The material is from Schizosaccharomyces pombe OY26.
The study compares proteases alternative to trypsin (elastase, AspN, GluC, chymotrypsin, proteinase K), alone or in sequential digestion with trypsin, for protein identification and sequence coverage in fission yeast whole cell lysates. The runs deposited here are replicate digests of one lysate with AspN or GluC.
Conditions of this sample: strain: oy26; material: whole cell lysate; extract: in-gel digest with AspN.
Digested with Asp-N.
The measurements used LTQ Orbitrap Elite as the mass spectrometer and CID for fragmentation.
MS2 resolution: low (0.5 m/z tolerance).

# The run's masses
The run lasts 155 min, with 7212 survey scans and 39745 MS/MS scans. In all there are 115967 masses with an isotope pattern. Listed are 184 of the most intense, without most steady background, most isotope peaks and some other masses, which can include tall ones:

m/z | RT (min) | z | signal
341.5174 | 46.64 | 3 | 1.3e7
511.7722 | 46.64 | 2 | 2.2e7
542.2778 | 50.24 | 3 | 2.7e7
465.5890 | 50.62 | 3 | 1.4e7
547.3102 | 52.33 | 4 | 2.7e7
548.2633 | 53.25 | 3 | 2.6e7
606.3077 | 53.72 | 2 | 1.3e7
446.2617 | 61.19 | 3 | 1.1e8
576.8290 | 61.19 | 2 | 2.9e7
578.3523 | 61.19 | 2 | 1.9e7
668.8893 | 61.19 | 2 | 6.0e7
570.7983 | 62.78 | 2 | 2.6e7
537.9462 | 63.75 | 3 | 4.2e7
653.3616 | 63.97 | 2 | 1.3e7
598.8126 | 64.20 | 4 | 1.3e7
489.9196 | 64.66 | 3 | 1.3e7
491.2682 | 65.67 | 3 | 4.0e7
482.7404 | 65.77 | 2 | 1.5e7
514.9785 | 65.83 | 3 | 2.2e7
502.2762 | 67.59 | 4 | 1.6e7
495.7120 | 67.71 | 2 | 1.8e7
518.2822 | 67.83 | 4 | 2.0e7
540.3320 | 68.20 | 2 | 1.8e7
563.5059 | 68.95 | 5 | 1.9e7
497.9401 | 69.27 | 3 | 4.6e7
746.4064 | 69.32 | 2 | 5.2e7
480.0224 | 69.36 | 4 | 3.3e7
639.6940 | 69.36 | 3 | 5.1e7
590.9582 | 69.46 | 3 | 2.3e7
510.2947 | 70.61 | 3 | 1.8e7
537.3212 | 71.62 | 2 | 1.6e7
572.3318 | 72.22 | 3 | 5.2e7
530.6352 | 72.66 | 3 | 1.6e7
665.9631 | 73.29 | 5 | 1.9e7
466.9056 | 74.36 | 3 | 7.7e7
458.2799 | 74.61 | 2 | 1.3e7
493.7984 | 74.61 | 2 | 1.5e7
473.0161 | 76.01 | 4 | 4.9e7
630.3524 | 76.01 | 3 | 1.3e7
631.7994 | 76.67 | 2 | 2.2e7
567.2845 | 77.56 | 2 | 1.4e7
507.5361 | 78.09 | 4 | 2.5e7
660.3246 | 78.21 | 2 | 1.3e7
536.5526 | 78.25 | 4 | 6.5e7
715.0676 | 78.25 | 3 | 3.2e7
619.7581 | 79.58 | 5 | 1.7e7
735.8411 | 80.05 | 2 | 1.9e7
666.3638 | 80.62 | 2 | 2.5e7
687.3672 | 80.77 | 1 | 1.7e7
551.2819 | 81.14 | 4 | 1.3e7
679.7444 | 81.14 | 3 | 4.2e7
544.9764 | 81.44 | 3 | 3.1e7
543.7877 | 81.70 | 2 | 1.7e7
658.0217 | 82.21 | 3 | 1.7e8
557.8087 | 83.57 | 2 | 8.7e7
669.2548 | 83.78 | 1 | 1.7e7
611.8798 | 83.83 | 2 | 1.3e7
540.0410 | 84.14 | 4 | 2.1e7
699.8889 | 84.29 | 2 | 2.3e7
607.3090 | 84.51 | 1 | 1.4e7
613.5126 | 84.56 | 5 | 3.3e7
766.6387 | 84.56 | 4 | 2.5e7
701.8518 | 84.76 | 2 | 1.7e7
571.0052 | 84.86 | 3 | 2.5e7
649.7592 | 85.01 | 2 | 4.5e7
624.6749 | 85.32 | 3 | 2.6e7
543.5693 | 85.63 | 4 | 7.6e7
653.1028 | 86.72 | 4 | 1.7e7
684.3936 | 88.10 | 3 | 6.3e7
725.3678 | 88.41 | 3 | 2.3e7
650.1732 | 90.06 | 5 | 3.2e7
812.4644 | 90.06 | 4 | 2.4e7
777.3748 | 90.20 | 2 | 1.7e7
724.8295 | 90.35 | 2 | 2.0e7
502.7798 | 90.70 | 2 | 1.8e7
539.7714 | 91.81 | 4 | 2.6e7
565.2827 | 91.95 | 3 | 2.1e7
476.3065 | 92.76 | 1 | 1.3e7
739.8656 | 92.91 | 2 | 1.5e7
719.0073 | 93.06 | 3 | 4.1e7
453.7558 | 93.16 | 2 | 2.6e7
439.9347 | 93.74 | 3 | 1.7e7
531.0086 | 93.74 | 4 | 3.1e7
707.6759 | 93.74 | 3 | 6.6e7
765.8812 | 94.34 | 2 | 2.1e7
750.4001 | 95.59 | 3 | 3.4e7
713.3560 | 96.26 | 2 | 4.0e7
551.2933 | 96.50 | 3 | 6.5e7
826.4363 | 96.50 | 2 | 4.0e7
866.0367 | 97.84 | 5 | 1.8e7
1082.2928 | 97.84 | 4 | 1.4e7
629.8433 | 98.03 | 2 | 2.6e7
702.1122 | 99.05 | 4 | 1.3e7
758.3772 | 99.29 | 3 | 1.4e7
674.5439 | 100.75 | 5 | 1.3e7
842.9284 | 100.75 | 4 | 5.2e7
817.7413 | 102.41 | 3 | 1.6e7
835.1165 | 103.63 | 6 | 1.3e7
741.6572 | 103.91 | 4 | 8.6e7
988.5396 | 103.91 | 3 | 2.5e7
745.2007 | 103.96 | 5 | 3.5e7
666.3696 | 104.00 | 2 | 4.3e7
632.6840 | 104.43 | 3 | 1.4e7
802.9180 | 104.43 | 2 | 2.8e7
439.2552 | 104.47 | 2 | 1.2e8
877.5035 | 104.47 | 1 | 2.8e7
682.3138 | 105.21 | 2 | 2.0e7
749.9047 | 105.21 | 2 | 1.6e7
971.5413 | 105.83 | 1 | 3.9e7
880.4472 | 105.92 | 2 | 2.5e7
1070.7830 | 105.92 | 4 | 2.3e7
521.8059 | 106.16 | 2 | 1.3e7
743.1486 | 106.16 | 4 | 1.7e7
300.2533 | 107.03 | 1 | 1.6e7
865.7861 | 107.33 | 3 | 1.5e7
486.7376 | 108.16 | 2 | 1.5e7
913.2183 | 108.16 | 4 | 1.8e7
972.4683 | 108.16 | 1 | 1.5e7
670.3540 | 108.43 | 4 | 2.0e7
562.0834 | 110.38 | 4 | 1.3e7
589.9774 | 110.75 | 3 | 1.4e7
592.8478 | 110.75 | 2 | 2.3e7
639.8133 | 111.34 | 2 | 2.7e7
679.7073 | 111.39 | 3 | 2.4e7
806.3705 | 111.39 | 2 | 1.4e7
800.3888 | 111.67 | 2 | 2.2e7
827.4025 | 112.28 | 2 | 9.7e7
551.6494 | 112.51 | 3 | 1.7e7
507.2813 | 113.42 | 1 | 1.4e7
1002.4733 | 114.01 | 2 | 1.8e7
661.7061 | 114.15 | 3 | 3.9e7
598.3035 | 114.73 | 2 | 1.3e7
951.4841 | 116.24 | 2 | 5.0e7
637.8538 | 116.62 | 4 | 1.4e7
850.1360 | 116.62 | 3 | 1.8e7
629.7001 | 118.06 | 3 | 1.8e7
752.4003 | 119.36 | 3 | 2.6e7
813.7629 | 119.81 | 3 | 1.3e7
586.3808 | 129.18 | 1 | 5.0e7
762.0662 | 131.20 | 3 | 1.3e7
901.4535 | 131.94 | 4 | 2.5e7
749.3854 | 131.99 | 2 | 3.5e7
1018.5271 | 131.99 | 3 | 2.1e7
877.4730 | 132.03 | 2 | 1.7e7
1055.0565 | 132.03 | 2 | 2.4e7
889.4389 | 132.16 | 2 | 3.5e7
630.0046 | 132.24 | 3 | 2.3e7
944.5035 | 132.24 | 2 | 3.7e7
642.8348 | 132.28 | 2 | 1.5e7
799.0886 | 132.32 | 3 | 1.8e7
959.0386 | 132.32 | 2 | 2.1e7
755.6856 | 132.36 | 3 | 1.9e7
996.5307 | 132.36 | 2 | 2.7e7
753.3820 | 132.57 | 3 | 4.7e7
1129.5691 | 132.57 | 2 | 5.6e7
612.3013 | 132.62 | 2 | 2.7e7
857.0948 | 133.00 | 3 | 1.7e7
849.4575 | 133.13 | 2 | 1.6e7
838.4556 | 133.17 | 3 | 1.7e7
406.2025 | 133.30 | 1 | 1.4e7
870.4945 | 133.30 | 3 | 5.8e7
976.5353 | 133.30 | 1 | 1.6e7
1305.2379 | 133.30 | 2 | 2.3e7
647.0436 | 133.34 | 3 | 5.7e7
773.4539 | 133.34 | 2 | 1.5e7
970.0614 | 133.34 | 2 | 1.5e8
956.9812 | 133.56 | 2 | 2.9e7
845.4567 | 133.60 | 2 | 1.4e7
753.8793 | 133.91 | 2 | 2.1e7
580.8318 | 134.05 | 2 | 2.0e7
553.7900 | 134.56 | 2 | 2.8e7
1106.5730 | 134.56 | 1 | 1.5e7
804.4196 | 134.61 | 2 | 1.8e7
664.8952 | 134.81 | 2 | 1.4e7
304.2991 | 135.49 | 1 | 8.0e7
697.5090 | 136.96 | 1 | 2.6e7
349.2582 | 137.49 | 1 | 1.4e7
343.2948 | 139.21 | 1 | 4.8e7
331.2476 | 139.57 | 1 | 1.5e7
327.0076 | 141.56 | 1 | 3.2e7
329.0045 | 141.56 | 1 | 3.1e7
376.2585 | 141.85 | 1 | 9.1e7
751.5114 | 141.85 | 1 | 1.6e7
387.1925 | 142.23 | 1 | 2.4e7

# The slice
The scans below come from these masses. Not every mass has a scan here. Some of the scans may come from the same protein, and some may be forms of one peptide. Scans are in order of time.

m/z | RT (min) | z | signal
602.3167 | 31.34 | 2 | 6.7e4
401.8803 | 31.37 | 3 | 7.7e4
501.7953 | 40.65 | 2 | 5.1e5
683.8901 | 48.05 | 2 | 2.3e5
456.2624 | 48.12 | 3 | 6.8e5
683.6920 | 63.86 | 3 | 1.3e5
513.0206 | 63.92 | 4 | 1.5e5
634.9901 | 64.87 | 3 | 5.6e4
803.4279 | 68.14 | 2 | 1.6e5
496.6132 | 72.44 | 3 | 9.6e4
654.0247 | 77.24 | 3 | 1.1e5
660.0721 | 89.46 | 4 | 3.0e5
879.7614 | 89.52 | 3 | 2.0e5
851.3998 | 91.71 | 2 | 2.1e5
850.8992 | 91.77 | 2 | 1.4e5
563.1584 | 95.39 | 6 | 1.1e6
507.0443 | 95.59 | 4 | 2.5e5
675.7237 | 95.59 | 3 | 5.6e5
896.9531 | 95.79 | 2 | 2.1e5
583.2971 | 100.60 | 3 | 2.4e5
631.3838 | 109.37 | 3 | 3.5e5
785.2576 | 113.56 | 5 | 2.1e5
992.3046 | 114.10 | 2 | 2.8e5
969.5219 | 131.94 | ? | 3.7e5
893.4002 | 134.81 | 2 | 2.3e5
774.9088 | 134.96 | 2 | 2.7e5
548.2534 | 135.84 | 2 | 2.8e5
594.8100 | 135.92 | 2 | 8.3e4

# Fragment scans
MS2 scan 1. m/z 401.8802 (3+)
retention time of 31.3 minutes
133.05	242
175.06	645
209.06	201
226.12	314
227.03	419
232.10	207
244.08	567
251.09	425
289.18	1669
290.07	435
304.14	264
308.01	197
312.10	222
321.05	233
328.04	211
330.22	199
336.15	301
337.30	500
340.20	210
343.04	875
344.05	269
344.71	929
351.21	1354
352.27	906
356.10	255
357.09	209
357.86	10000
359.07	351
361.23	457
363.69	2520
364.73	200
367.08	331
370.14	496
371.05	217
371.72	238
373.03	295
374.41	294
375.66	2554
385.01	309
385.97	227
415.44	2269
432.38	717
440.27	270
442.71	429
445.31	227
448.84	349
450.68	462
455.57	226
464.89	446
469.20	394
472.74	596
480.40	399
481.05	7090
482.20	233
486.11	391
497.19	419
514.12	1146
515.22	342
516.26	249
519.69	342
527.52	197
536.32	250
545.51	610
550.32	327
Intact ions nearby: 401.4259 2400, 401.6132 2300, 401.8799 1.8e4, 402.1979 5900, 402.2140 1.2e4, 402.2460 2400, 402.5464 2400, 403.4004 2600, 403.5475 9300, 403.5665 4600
What each peak is: y2 +ER at 304.14, y5^2+ +RIQ at 351.21, y6^2+ +K at 415.44, y7^2+ +M at 481.05, y8^3+ +Q at 363.69, b2 +DQ at 244.08, y8-18^3+ at 357.86
Leading candidate: DQMKRIQER
Confidence: very strong
Protein: Clathrin light chain (clc1, Q9USP6)

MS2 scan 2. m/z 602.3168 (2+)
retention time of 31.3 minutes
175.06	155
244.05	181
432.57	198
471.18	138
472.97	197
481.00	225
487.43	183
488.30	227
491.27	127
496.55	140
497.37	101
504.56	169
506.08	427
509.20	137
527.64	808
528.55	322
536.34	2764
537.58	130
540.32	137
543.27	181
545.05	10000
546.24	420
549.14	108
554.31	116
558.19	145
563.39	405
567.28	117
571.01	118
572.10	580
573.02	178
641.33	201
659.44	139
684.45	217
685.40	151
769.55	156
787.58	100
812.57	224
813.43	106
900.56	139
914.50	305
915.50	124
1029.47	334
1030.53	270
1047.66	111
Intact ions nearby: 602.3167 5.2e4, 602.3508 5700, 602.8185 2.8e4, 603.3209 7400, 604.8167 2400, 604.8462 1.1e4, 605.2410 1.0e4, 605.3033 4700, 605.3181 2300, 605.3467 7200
What each peak is: y7^2+ at 481.00, y8^2+ +Q at 545.05, b8 at 1029.47, y5-17 at 684.45, y6-17 at 812.57, b5-18 at 641.33, y6-17 isotope at 813.43, b8 isotope at 1030.53
Leading candidate: DQMKRIQER
Confidence: very strong
Protein: Clathrin light chain (clc1, Q9USP6)

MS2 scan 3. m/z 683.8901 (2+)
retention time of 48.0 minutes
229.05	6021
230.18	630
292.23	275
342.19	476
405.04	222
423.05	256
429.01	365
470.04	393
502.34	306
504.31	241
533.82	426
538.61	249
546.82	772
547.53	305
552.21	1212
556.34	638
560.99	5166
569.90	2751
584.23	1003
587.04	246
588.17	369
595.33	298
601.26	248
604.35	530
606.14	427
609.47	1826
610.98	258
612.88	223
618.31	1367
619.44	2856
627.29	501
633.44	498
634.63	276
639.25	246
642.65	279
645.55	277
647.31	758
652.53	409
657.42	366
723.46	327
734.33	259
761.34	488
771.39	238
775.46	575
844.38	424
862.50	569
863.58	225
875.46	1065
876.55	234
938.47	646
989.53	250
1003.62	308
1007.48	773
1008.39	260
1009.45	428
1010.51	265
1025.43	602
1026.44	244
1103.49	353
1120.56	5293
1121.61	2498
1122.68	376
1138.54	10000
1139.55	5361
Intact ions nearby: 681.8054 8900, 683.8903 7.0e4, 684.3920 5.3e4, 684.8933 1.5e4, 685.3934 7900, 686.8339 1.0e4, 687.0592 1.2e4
What each peak is: y2 +PL at 229.05, y3 +I at 342.19, y5 +KY at 633.44, y6 +K at 761.34, y7 +N at 875.46, y8 +K at 1003.62, y9^2+ +Y at 584.23, y10^2+ +A at 619.44, b5 at 606.14, b6 +K at 734.33, b7 +K at 862.50, b8 +Y at 1025.43, b9 +I at 1138.54, b9^2+ at 569.90, b10^2+ +P at 618.31, b5-18 at 588.17, b7-18 at 844.38, b8-18 at 1007.48, b9-18 at 1120.56, b9-18^2+ at 560.99, b10-18^2+ at 609.47, b7 isotope at 863.58, y7 isotope at 876.55, b8 isotope at 1026.44, b9-18 isotope at 1121.61, b9 isotope at 1139.55
Leading candidate: EAYKNKKYIPL
Confidence: very strong
Protein: Large ribosomal subunit protein uL29 (rpl35, O74904)

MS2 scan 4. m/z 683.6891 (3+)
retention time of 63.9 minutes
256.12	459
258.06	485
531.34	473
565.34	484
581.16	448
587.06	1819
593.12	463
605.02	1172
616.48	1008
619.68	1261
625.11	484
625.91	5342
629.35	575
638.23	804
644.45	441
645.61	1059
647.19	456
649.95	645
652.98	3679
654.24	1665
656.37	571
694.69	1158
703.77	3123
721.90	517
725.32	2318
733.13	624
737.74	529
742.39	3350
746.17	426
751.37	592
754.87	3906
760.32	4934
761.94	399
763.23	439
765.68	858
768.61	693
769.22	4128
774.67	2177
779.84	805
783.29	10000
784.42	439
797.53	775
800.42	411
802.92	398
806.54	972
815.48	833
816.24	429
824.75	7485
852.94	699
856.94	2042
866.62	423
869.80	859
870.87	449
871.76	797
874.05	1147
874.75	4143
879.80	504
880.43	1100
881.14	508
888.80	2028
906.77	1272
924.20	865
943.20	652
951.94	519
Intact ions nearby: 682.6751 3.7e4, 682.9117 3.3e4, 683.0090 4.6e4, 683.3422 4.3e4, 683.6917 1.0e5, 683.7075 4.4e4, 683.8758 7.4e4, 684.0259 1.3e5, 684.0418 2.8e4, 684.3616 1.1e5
What each peak is: y11^2+ at 654.24, y12^2+ +V at 703.77, y13^2+ +I at 760.32, y14^2+ +E at 824.75, y15^2+ +Q at 888.80, y16^2+ +A at 924.20, b5 at 531.34, b6 +I at 644.45, y14-18^2+ at 815.48, b3-18 at 256.12, b7-18 at 725.32, b12-18^2+ at 652.98, y17^3+ or y11-17^2+ at 645.61
Leading candidate: DSAQEIVNQHAEKKPEIL
Confidence: strong
Protein: Uncharacterized oxidoreductase C663.08c (SPCC663.08c, Q7Z9I3)

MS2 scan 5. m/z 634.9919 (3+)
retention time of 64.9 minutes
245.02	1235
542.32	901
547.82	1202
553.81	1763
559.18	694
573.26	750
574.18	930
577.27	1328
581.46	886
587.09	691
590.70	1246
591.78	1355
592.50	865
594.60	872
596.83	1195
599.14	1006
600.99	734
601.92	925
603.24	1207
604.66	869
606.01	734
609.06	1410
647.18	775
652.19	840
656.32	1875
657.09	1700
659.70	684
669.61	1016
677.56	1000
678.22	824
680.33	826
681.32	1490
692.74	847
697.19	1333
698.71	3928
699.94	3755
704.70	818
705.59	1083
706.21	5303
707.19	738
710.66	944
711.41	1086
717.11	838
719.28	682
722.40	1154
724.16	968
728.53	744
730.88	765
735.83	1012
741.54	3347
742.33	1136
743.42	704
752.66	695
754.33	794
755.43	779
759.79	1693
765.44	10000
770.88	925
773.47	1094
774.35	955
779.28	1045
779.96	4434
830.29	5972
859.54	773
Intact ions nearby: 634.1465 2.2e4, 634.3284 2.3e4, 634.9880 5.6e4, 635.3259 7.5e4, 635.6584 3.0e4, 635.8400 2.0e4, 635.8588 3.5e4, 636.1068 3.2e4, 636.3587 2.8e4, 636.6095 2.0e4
What each peak is: y7 at 754.33, y10^2+ +NSK at 542.32, y11^2+ +V at 591.78, y12^2+ +E at 656.32, y13^2+ +V at 706.21, y15^2+ +TF at 830.29, b2 +DE at 245.02, b5-18 at 574.18
Leading candidate: DETFVEVNSKIAKATHN
Confidence: strong
Protein: Protein phosphatase 2C homolog 1 (ptc1, P40371)

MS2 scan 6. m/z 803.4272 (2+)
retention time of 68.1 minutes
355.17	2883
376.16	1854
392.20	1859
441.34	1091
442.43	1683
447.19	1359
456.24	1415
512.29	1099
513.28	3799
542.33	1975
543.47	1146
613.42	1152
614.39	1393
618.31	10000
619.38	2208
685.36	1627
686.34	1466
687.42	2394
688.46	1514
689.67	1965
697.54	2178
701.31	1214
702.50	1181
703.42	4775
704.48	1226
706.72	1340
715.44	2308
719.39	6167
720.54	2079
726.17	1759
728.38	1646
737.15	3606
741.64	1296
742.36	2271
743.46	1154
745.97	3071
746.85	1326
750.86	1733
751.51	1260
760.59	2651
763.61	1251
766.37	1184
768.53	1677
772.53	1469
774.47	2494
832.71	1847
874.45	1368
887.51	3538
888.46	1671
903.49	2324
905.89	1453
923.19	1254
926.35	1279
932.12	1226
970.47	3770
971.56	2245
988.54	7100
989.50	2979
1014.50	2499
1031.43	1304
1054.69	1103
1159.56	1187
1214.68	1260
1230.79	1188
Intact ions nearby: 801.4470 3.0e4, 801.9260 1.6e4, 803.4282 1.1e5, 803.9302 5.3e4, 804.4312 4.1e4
What each peak is: y4 at 392.20, y6 +PE at 618.31, y7 +T at 719.39, y9 +AL at 903.49, y10 +Q at 1031.43, y11 +K at 1159.56, y12 +A at 1230.79, y14^2+ +LF at 745.97, b3 +DLF at 376.16, b4 +A at 447.19, b6 +KQ at 703.42, b7 +A at 774.47, b8 +L at 887.51, b9 +T at 988.54, b11 +PE at 1214.68, y7-18 at 701.31, y10-17 at 1014.50, y14-18^2+ at 737.15, b6-18 at 685.36, b9-18 at 970.47, y6 isotope at 619.38, b6 isotope at 704.48, y7 isotope at 720.54, b8 isotope at 888.46, b9 isotope at 989.50
Leading candidate: DLFAKQALTPEKSAS
Confidence: very strong
Protein: Uncharacterized oxidoreductase C663.08c (SPCC663.08c, Q7Z9I3)

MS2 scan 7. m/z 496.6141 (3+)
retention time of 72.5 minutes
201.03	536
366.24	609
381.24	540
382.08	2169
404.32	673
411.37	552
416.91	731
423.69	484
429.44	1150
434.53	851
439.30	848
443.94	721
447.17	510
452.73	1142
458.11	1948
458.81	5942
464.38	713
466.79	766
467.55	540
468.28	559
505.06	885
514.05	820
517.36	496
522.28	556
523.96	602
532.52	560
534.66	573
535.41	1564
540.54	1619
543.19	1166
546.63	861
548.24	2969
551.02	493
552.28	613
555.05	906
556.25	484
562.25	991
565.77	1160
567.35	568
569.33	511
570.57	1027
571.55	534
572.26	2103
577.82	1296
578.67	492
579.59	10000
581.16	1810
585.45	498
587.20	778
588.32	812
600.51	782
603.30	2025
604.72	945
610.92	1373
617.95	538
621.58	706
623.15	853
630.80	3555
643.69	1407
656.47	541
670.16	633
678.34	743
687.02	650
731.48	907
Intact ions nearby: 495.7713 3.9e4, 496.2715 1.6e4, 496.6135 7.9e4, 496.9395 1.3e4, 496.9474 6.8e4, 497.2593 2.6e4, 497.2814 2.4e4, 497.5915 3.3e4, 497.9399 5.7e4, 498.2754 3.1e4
What each peak is: y5 at 603.30, y6 +K at 731.48, y6^2+ at 366.24, y7^2+ +T at 416.91, y10^2+ +PDL at 579.59, y11^2+ +K at 643.69, y11^3+ at 429.44, y12^2+ +S at 687.02, b5 at 543.19
Leading candidate: DSKPDLTKARMLL
Confidence: very strong
Protein: Tetratricopeptide repeat protein 1 (tpr1, O42668)

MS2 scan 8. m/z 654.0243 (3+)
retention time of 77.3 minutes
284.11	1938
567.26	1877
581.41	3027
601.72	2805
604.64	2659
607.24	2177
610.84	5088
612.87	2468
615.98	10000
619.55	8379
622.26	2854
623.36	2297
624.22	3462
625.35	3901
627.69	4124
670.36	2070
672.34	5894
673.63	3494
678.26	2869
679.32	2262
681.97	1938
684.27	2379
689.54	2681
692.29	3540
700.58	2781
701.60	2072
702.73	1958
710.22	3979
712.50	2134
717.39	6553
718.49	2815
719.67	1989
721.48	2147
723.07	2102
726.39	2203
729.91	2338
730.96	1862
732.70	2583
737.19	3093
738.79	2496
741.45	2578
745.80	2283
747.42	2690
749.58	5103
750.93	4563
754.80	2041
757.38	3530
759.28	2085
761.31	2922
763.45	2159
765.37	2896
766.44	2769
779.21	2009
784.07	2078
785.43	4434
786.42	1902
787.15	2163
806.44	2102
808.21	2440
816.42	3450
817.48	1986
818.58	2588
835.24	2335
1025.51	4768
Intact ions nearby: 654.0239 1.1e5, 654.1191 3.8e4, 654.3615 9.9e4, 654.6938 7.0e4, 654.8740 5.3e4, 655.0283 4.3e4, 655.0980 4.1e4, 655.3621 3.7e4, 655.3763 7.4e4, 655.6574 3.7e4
What each peak is: y6 at 672.34, y7 +L at 785.43, y12^2+ at 622.26, y17^3+ at 615.98, b6 at 717.39, b7 +V at 816.42, b6 isotope at 718.49, y7 isotope at 786.42, b7 isotope at 817.48
Leading candidate: DRAFNLVGSSKLPRVVDS
Confidence: moderate
Protein: Tetratricopeptide repeat protein 1 (tpr1, O42668), if the peptide is right

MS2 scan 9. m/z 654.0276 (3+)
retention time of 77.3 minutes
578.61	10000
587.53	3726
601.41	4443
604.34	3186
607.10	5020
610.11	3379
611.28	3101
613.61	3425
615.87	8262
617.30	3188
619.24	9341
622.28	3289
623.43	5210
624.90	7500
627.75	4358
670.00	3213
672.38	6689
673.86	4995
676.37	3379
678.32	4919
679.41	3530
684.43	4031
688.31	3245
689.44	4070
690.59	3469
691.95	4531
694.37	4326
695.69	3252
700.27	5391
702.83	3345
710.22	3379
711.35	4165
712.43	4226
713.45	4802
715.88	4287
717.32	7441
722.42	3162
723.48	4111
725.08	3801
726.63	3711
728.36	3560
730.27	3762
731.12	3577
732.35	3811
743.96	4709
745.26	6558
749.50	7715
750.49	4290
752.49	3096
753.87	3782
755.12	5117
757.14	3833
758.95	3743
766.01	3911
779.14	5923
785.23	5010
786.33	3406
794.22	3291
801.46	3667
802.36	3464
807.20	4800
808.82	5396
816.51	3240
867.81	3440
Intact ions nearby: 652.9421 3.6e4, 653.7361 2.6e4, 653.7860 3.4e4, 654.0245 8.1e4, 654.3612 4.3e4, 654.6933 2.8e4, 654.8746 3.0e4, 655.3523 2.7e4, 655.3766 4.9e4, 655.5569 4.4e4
What each peak is: y6 at 672.38, b5 at 604.34, b6 +L at 717.32
Leading candidate: DRAFNLVGSSKLPRVVDS
Confidence: moderate
Protein: Tetratricopeptide repeat protein 1 (tpr1, O42668), if the peptide is right

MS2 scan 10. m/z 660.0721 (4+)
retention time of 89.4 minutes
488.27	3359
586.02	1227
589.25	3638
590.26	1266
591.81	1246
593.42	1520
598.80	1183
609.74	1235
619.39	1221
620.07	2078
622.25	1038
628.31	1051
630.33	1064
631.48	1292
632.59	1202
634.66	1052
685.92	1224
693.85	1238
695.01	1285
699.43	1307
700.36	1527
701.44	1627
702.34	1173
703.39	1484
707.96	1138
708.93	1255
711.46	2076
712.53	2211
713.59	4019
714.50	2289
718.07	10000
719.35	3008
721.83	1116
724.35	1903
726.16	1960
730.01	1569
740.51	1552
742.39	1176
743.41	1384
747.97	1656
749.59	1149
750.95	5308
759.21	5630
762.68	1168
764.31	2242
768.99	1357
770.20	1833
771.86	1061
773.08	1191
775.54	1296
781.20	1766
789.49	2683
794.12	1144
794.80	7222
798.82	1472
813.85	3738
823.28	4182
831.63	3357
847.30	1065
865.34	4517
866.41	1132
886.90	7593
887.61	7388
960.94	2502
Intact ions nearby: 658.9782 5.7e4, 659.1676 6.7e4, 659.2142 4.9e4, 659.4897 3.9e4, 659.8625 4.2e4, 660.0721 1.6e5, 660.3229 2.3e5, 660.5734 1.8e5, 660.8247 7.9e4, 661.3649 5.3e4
What each peak is: y4 at 488.27, y5 +T at 589.25, y6 +E at 718.07, y7 +F at 865.34, b12^2+ at 701.44, b13^2+ +D at 759.21, b15^2+ +AG at 823.28, b16^2+ +Q at 886.90, y5 isotope at 590.26, y7 isotope at 866.41
Leading candidate: DFLEREKLALGEDAGQFETPEDK
Confidence: strong
Protein: Clathrin light chain (clc1, Q9USP6)

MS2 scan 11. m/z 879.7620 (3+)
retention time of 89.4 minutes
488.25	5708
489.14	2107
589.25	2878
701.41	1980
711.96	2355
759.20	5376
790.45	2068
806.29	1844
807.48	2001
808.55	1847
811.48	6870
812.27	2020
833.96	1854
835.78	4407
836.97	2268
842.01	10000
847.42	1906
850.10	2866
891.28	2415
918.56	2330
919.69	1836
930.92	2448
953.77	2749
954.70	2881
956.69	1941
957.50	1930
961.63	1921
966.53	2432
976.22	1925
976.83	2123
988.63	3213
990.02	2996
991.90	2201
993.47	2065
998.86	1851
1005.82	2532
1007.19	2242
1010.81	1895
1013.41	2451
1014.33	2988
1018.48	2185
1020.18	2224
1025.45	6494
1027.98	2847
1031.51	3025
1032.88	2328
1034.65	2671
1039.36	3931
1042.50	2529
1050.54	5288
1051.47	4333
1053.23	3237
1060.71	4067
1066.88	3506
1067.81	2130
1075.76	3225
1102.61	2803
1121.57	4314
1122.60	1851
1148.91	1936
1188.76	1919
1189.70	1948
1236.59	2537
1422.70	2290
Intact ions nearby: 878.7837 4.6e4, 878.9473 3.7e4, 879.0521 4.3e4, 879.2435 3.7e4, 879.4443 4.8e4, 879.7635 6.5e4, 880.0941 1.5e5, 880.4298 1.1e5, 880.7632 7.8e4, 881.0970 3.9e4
Same neutral mass as scan 10, at another charge and at about the same time. Shared peaks include scan 10's b13^2+, y4 and y5.
What each peak is: y4 at 488.25, y5 +T at 589.25, y8 +QFE at 993.47, y9 +G at 1050.54, y10 +A at 1121.57, y11 +D at 1236.59, y13 +GE at 1422.70, b6 at 790.45, b7 +K at 918.56, b8 +L at 1031.51, b9 +A at 1102.61, b13^2+ at 759.20, b18^2+ at 1025.45, b19^2+ +T at 1075.76, b21^2+ +PE at 1188.76, y7-18 at 847.42, b12^2+ or y6-17 at 701.41, y13^2+ or y19^3+ at 711.96, y19^2+ or b19-18^2+ at 1066.88, y4 isotope at 489.14, y9 isotope at 1051.47, y10 isotope at 1122.60
Leading candidate: DFLEREKLALGEDAGQFETPEDK
Confidence: very strong
Protein: Clathrin light chain (clc1, Q9USP6)

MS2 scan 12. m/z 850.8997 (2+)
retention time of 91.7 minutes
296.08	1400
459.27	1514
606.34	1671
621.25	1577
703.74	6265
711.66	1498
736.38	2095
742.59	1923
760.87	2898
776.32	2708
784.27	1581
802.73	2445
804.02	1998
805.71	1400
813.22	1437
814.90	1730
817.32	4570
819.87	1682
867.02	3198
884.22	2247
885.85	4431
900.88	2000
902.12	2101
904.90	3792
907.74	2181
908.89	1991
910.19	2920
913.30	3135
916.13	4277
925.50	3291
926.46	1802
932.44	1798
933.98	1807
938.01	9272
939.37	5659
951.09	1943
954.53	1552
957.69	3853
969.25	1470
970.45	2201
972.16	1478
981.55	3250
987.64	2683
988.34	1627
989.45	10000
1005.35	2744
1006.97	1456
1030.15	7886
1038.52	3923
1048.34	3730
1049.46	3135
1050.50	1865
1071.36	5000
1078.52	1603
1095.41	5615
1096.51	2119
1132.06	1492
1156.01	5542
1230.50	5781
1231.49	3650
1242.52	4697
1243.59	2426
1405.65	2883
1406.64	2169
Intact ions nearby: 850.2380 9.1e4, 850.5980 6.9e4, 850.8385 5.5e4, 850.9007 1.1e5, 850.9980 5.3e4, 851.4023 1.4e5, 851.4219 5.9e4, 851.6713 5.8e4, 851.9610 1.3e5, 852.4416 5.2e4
What each peak is: y2 +NY at 296.08, y3 +Y at 459.27, y4 +F at 606.34, y6 +GL at 776.32, y10 at 1230.50, y12^2+ +LK at 736.38, b8 at 925.50, b10 +GL at 1095.41, b11 +F at 1242.52, b12 +Y at 1405.65, b10-17 at 1078.52, b8 isotope at 926.46, b10 isotope at 1096.51, y10 isotope at 1231.49, b11 isotope at 1243.59, b12 isotope at 1406.64
Leading candidate: DNLKPENNGLFYNY
Confidence: strong
Protein: Uncharacterized oxidoreductase C663.08c (SPCC663.08c, Q7Z9I3)

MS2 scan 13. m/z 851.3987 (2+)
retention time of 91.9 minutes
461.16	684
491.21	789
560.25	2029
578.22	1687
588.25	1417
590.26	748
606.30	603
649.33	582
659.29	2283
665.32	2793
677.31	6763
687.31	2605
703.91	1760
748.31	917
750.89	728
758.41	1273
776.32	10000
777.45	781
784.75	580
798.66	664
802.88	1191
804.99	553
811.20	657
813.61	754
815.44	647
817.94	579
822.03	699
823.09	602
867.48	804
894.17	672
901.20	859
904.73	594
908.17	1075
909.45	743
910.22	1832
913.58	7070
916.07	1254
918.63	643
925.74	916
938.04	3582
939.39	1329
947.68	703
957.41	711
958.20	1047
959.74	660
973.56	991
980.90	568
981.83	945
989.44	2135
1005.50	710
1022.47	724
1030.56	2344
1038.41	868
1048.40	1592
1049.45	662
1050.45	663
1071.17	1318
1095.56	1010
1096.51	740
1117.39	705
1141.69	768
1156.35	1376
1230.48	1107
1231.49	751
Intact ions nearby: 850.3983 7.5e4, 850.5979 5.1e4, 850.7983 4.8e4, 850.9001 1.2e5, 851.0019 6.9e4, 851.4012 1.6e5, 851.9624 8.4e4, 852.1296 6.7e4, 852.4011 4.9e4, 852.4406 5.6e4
What each peak is: no ion series assigned
Leading candidate: none found

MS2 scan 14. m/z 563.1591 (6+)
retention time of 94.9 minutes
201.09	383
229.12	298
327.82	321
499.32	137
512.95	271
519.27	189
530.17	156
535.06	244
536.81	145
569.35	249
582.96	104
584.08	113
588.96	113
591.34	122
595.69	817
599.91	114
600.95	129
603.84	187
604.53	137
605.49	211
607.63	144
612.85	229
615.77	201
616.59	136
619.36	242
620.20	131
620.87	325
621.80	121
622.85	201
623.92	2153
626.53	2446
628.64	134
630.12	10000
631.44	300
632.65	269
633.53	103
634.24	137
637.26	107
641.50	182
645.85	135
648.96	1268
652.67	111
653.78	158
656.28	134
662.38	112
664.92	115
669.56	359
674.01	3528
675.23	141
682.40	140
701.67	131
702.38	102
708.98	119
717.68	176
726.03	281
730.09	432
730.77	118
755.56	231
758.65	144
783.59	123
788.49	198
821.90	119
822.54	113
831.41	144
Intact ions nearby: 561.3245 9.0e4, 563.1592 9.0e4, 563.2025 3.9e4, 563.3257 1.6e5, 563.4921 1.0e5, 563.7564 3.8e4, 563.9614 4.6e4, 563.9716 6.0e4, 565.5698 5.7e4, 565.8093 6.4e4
What each peak is: y10^2+ at 619.36, b5 at 569.35, a2 at 201.09
Leading candidate: DIARILTVINESNRLAAREAYKNKKYIPL picked at isotope +1
Confidence: strong
Protein: Large ribosomal subunit protein uL29 (rpl35, O74904)

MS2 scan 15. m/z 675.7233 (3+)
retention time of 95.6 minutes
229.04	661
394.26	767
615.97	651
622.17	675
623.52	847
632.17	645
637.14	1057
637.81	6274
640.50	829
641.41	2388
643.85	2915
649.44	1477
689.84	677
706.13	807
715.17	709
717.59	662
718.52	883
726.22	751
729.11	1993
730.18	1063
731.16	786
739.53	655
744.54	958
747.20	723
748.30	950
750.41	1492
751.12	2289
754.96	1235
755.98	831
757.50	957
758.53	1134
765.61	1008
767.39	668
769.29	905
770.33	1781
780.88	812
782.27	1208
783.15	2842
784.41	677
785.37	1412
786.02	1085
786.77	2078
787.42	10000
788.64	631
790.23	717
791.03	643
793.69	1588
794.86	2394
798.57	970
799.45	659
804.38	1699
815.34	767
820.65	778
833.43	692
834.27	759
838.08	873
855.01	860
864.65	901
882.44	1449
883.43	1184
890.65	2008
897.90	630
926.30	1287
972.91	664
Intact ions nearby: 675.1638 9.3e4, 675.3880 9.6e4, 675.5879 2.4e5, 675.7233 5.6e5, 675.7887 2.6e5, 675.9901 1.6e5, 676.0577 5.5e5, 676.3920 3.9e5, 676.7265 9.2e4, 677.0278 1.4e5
What each peak is: y7 at 787.42, y7^2+ at 394.26, y13^2+ at 729.11, y14^2+ +I at 785.37, y17^3+ +IAR at 637.81, b8 at 882.44, b14^2+ at 798.57, b16^2+ +LA at 890.65, b17^2+ +A at 926.30, y7-18 at 769.29, y7-17 at 770.33
Leading candidate: DIARILTVINESNRLAAR
Confidence: very strong
Protein: Large ribosomal subunit protein uL29 (rpl35, O74904)

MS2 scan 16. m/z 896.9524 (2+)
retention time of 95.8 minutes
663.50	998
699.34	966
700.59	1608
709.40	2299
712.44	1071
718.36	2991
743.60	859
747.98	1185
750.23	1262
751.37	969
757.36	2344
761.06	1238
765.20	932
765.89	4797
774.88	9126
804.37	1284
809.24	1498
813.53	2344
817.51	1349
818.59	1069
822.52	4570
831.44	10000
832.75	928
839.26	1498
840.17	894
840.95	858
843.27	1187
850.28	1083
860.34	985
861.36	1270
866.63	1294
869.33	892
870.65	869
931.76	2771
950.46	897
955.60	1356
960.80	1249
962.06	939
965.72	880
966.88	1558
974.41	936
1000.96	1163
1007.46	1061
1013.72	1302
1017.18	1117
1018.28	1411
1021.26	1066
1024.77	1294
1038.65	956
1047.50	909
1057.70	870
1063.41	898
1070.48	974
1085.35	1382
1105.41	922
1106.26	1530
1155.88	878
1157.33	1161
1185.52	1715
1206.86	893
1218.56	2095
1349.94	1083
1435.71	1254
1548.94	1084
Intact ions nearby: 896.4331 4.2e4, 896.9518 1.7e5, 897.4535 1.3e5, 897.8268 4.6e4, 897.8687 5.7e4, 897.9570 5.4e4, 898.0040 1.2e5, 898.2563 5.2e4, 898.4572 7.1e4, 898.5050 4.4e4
What each peak is: y12 at 1349.94, b8 at 699.34, b10 +KQ at 955.60, b12 +TE at 1185.52, b14 +SY at 1435.71, b15 +L at 1548.94, b15^2+ at 774.88, b16^2+ +L at 831.44, b11-18 at 1038.65, b16-18^2+ at 822.52
Leading candidate: DPGSSPASKQTESYLLL
Confidence: very strong
Protein: Protein sly1 (sly1, O74534)

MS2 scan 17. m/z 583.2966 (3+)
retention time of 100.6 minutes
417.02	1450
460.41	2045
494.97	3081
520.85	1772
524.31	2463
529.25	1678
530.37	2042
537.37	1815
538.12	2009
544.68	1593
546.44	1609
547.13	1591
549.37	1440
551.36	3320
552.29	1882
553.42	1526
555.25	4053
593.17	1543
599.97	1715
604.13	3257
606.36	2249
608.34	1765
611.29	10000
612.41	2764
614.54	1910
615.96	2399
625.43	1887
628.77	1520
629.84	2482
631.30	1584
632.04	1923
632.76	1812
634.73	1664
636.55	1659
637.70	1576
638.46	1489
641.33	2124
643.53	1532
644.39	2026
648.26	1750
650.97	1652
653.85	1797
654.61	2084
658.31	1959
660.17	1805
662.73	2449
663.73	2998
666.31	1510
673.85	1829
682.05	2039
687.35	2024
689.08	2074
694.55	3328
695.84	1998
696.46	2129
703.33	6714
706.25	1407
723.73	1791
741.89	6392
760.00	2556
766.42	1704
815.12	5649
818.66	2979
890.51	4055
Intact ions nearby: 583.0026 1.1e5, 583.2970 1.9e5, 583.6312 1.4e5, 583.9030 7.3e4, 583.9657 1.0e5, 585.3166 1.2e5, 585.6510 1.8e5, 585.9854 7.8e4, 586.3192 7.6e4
What each peak is: y4 at 524.31, y5 +S at 611.29, y11^2+ at 629.84, y13^2+ +LF at 760.00, b13^3+ at 494.97, b14^2+ +F at 815.12, b6 or y12^2+ at 703.33, y5 isotope at 612.41
Leading candidate: DNLFRGFSSLSTRFT
Confidence: very strong
Protein: Protein sly1 (sly1, O74534)

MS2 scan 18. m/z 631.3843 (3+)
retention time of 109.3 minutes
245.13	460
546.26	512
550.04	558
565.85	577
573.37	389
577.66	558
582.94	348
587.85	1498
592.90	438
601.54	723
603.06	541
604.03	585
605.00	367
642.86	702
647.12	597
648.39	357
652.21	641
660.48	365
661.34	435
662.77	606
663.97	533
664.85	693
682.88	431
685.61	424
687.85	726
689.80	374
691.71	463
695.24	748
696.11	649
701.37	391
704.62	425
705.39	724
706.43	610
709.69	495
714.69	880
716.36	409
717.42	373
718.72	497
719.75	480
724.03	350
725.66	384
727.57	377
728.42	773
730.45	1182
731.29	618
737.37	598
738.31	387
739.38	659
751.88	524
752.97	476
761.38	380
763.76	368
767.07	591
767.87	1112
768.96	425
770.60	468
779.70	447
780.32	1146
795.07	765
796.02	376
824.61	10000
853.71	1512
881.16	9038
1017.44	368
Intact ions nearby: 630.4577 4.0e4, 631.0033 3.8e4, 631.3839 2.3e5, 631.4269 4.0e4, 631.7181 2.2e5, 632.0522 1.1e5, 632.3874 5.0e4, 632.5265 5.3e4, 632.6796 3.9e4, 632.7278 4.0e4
What each peak is: y2 +LL at 245.13, y13^2+ at 730.45, y14^2+ +V at 780.32, y15^2+ +F at 853.71, b14^2+ at 767.87, b15^2+ +I at 824.61, b16^2+ +L at 881.16, b16^3+ at 587.85
Leading candidate: DAFVSVNPKPRPILILL
Confidence: strong
Protein: Protein sly1 (sly1, O74534)

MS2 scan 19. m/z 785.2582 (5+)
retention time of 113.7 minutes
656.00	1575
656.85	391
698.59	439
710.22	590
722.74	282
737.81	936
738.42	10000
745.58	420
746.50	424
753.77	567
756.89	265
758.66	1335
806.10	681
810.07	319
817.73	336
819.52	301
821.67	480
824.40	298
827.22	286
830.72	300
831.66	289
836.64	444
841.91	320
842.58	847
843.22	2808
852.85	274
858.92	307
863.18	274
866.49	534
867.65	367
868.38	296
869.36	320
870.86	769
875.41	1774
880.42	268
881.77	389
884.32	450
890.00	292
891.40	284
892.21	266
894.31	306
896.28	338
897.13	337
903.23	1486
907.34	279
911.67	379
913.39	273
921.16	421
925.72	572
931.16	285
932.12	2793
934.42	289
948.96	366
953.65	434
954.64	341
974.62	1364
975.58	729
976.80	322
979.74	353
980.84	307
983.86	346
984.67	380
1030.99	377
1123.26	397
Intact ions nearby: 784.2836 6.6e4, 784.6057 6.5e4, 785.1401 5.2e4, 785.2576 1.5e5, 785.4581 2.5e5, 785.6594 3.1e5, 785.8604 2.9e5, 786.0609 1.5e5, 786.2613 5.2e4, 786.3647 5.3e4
What each peak is: no ion series assigned
Leading candidate: no confident match

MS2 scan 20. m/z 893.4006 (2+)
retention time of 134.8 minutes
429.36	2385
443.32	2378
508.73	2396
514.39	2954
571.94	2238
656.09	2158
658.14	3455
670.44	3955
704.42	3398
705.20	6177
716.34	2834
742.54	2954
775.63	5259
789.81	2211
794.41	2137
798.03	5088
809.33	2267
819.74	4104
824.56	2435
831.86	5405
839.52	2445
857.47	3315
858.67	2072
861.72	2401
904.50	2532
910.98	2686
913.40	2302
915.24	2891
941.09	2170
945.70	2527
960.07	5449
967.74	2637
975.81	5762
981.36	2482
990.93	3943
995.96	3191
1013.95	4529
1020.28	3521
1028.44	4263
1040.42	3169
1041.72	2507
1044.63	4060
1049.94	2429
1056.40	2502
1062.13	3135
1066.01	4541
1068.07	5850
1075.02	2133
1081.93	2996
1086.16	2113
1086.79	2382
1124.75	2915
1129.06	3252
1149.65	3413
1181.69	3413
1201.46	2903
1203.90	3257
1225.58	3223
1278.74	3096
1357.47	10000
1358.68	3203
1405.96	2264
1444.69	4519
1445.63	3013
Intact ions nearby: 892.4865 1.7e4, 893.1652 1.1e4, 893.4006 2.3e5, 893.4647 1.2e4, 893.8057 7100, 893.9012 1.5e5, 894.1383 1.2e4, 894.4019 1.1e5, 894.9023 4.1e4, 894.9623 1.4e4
What each peak is: y9 at 1044.63, y12 +PSE at 1357.47, y13 +S at 1444.69, b4 at 429.36, b7 +PSE at 742.54, b10 +FME at 1149.65, b11 +E at 1278.74, y13 isotope at 1445.63
Leading candidate: DILSPSEFMEEMASLS
Confidence: strong
Protein: Protein sly1 (sly1, O74534)

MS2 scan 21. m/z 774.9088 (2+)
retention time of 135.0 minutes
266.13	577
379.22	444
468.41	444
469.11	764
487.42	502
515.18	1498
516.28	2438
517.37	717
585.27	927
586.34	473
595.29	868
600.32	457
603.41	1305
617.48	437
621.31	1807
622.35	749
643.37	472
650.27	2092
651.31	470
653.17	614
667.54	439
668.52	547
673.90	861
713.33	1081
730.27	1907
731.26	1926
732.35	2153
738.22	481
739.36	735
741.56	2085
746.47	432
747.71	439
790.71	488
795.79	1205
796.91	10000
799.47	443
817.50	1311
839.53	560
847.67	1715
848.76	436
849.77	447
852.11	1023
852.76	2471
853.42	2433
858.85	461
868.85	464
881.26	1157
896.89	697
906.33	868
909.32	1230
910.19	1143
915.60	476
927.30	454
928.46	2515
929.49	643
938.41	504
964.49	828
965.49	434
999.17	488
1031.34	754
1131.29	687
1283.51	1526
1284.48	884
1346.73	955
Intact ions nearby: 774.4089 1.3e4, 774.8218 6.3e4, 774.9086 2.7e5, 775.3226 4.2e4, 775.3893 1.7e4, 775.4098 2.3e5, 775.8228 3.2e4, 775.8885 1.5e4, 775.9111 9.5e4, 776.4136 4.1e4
What each peak is: y5 at 585.27, y6 +F at 732.35, y8 +PV at 928.46, b5 at 621.31, b7 +PV at 817.50, b8 +F at 964.49, b11 +PWV at 1346.73, b7-18 at 799.47, y5 isotope at 586.34, b5 isotope at 622.35, y8 isotope at 929.49, b8 isotope at 965.49
Leading candidate: DLTQYPVFPWVIA
Confidence: strong
Protein: Beige protein homolog 1 (lvs1, Q7LKZ7)

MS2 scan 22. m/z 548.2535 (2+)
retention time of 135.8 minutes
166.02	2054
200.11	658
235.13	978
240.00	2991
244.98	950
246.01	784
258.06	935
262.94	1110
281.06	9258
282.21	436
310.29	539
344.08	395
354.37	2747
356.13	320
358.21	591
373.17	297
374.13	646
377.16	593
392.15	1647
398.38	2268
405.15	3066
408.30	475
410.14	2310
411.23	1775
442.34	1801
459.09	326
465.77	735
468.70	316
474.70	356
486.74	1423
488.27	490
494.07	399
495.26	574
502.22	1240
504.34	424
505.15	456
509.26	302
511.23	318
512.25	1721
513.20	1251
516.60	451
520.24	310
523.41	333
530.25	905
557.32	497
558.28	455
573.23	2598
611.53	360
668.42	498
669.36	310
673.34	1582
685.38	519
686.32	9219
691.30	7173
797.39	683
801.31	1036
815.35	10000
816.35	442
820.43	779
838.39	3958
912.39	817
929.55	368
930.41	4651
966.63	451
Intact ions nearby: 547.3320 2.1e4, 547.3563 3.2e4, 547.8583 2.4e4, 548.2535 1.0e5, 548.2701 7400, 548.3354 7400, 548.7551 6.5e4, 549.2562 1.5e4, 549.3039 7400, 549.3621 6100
What each peak is: y1 +F at 166.02, y2 +D at 281.06, y3 +E at 410.14, y6 +PAL at 691.30, y7 +F at 838.39, b2 +[+42.0106]-SQ at 258.06, b3 +F at 405.15, b4 +P at 502.22, b5 +A at 573.23, b6 +L at 686.32, b7 +E at 815.35, b8 +D at 930.41, y3-18 at 392.15, y4-18 at 505.15, y6-18 at 673.34, y7-18 at 820.43, b2-18 at 240.00, b6-18 at 668.42, b7-18 at 797.39, b8-18 at 912.39, a3 at 377.16, b7 isotope at 816.35
Leading candidate: [+42.0106]-SQFPALEDF
Confidence: very strong
Protein: Clathrin light chain (clc1, Q9USP6)

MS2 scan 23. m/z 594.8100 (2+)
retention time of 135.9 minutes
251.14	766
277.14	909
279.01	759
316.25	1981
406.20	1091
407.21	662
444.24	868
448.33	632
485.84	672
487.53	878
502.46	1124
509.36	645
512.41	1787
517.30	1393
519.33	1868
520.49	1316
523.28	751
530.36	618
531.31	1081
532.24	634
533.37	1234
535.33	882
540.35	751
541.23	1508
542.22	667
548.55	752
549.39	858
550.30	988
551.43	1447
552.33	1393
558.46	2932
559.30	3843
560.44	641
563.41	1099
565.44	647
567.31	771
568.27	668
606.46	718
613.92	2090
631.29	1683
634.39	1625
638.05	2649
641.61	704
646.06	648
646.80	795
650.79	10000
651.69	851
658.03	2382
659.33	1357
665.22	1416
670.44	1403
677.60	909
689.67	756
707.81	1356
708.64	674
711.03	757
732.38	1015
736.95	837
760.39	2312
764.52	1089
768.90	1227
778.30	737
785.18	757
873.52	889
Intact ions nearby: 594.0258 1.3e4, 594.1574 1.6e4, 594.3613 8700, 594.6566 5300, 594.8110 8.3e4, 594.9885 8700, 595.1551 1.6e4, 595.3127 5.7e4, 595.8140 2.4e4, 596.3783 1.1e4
What each peak is: y3 +PLS at 316.25, y5 +PV at 512.41, y7 +SA at 670.44, b2 +[+42.0106]-SF at 277.14, b3 +E at 406.20, b4 +L at 519.33, b5 +S at 606.46, b8 +APV at 873.52, y6-18 at 565.44, b6-18 at 659.33
Leading candidate: [+42.0106]-SFELSAPVPLS
Confidence: strong
Protein: 2-(3-amino-3-carboxypropyl)histidine synthase subunit 2 (dph2, Q10206)

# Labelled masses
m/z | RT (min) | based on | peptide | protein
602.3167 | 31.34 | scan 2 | DQMKRIQER | clc1
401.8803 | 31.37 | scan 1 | DQMKRIQER | clc1
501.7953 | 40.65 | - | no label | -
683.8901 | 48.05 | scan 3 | EAYKNKKYIPL | rpl35
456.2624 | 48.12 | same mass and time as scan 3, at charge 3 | EAYKNKKYIPL | rpl35
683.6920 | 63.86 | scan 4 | DSAQEIVNQHAEKKPEIL | SPCC663.08c
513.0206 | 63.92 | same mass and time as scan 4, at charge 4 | DSAQEIVNQHAEKKPEIL | SPCC663.08c
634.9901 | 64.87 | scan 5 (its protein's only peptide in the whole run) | DETFVEVNSKIAKATHN | ptc1 (rests on one peptide)
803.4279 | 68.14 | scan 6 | DLFAKQALTPEKSAS | SPCC663.08c
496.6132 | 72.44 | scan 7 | DSKPDLTKARMLL | tpr1
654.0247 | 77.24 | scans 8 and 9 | DRAFNLVGSSKLPRVVDS (uncertain) | tpr1, if the peptide is right
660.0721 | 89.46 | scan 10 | DFLEREKLALGEDAGQFETPEDK | clc1
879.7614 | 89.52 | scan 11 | DFLEREKLALGEDAGQFETPEDK | clc1
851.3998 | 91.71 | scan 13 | no label | -
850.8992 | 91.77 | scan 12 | DNLKPENNGLFYNY | SPCC663.08c
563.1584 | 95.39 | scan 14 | DIARILTVINESNRLAAREAYKNKKYIPL picked at isotope +1 | rpl35
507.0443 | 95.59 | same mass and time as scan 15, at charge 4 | DIARILTVINESNRLAAR | rpl35
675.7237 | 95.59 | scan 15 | DIARILTVINESNRLAAR | rpl35
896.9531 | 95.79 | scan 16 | DPGSSPASKQTESYLLL | sly1
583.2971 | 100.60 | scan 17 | DNLFRGFSSLSTRFT | sly1
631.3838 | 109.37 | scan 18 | DAFVSVNPKPRPILILL | sly1
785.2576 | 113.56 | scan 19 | no label | -
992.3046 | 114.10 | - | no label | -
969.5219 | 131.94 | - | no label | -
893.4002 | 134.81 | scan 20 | DILSPSEFMEEMASLS | sly1
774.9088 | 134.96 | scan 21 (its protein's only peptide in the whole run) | DLTQYPVFPWVIA | lvs1 (rests on one peptide)
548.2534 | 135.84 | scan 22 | [+42.0106]-SQFPALEDF | clc1
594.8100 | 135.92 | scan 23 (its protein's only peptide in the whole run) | [+42.0106]-SFELSAPVPLS | dph2 (rests on one peptide)

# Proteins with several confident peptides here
- Scans 1, 2, 10, 11 and 22: 3 peptides of Clathrin light chain (clc1, Q9USP6). These scans cover residues 2-10, 27-49 and 115-123 of its 229 residues.
- Scans 3, 14 and 15: 3 peptides of Large ribosomal subunit protein uL29 (rpl35, O74904). These scans cover residues 52-80 of its 122 residues.
- Scans 4, 6 and 12: 3 peptides of Uncharacterized oxidoreductase C663.08c (SPCC663.08c, Q7Z9I3). These scans cover residues 194-226 and 233-246 of its 253 residues.
- Scans 16, 17, 18 and 20: 4 peptides of Protein sly1 (sly1, O74534). These scans cover residues 237-253, 494-508, 547-563 and 624-639 of its 639 residues.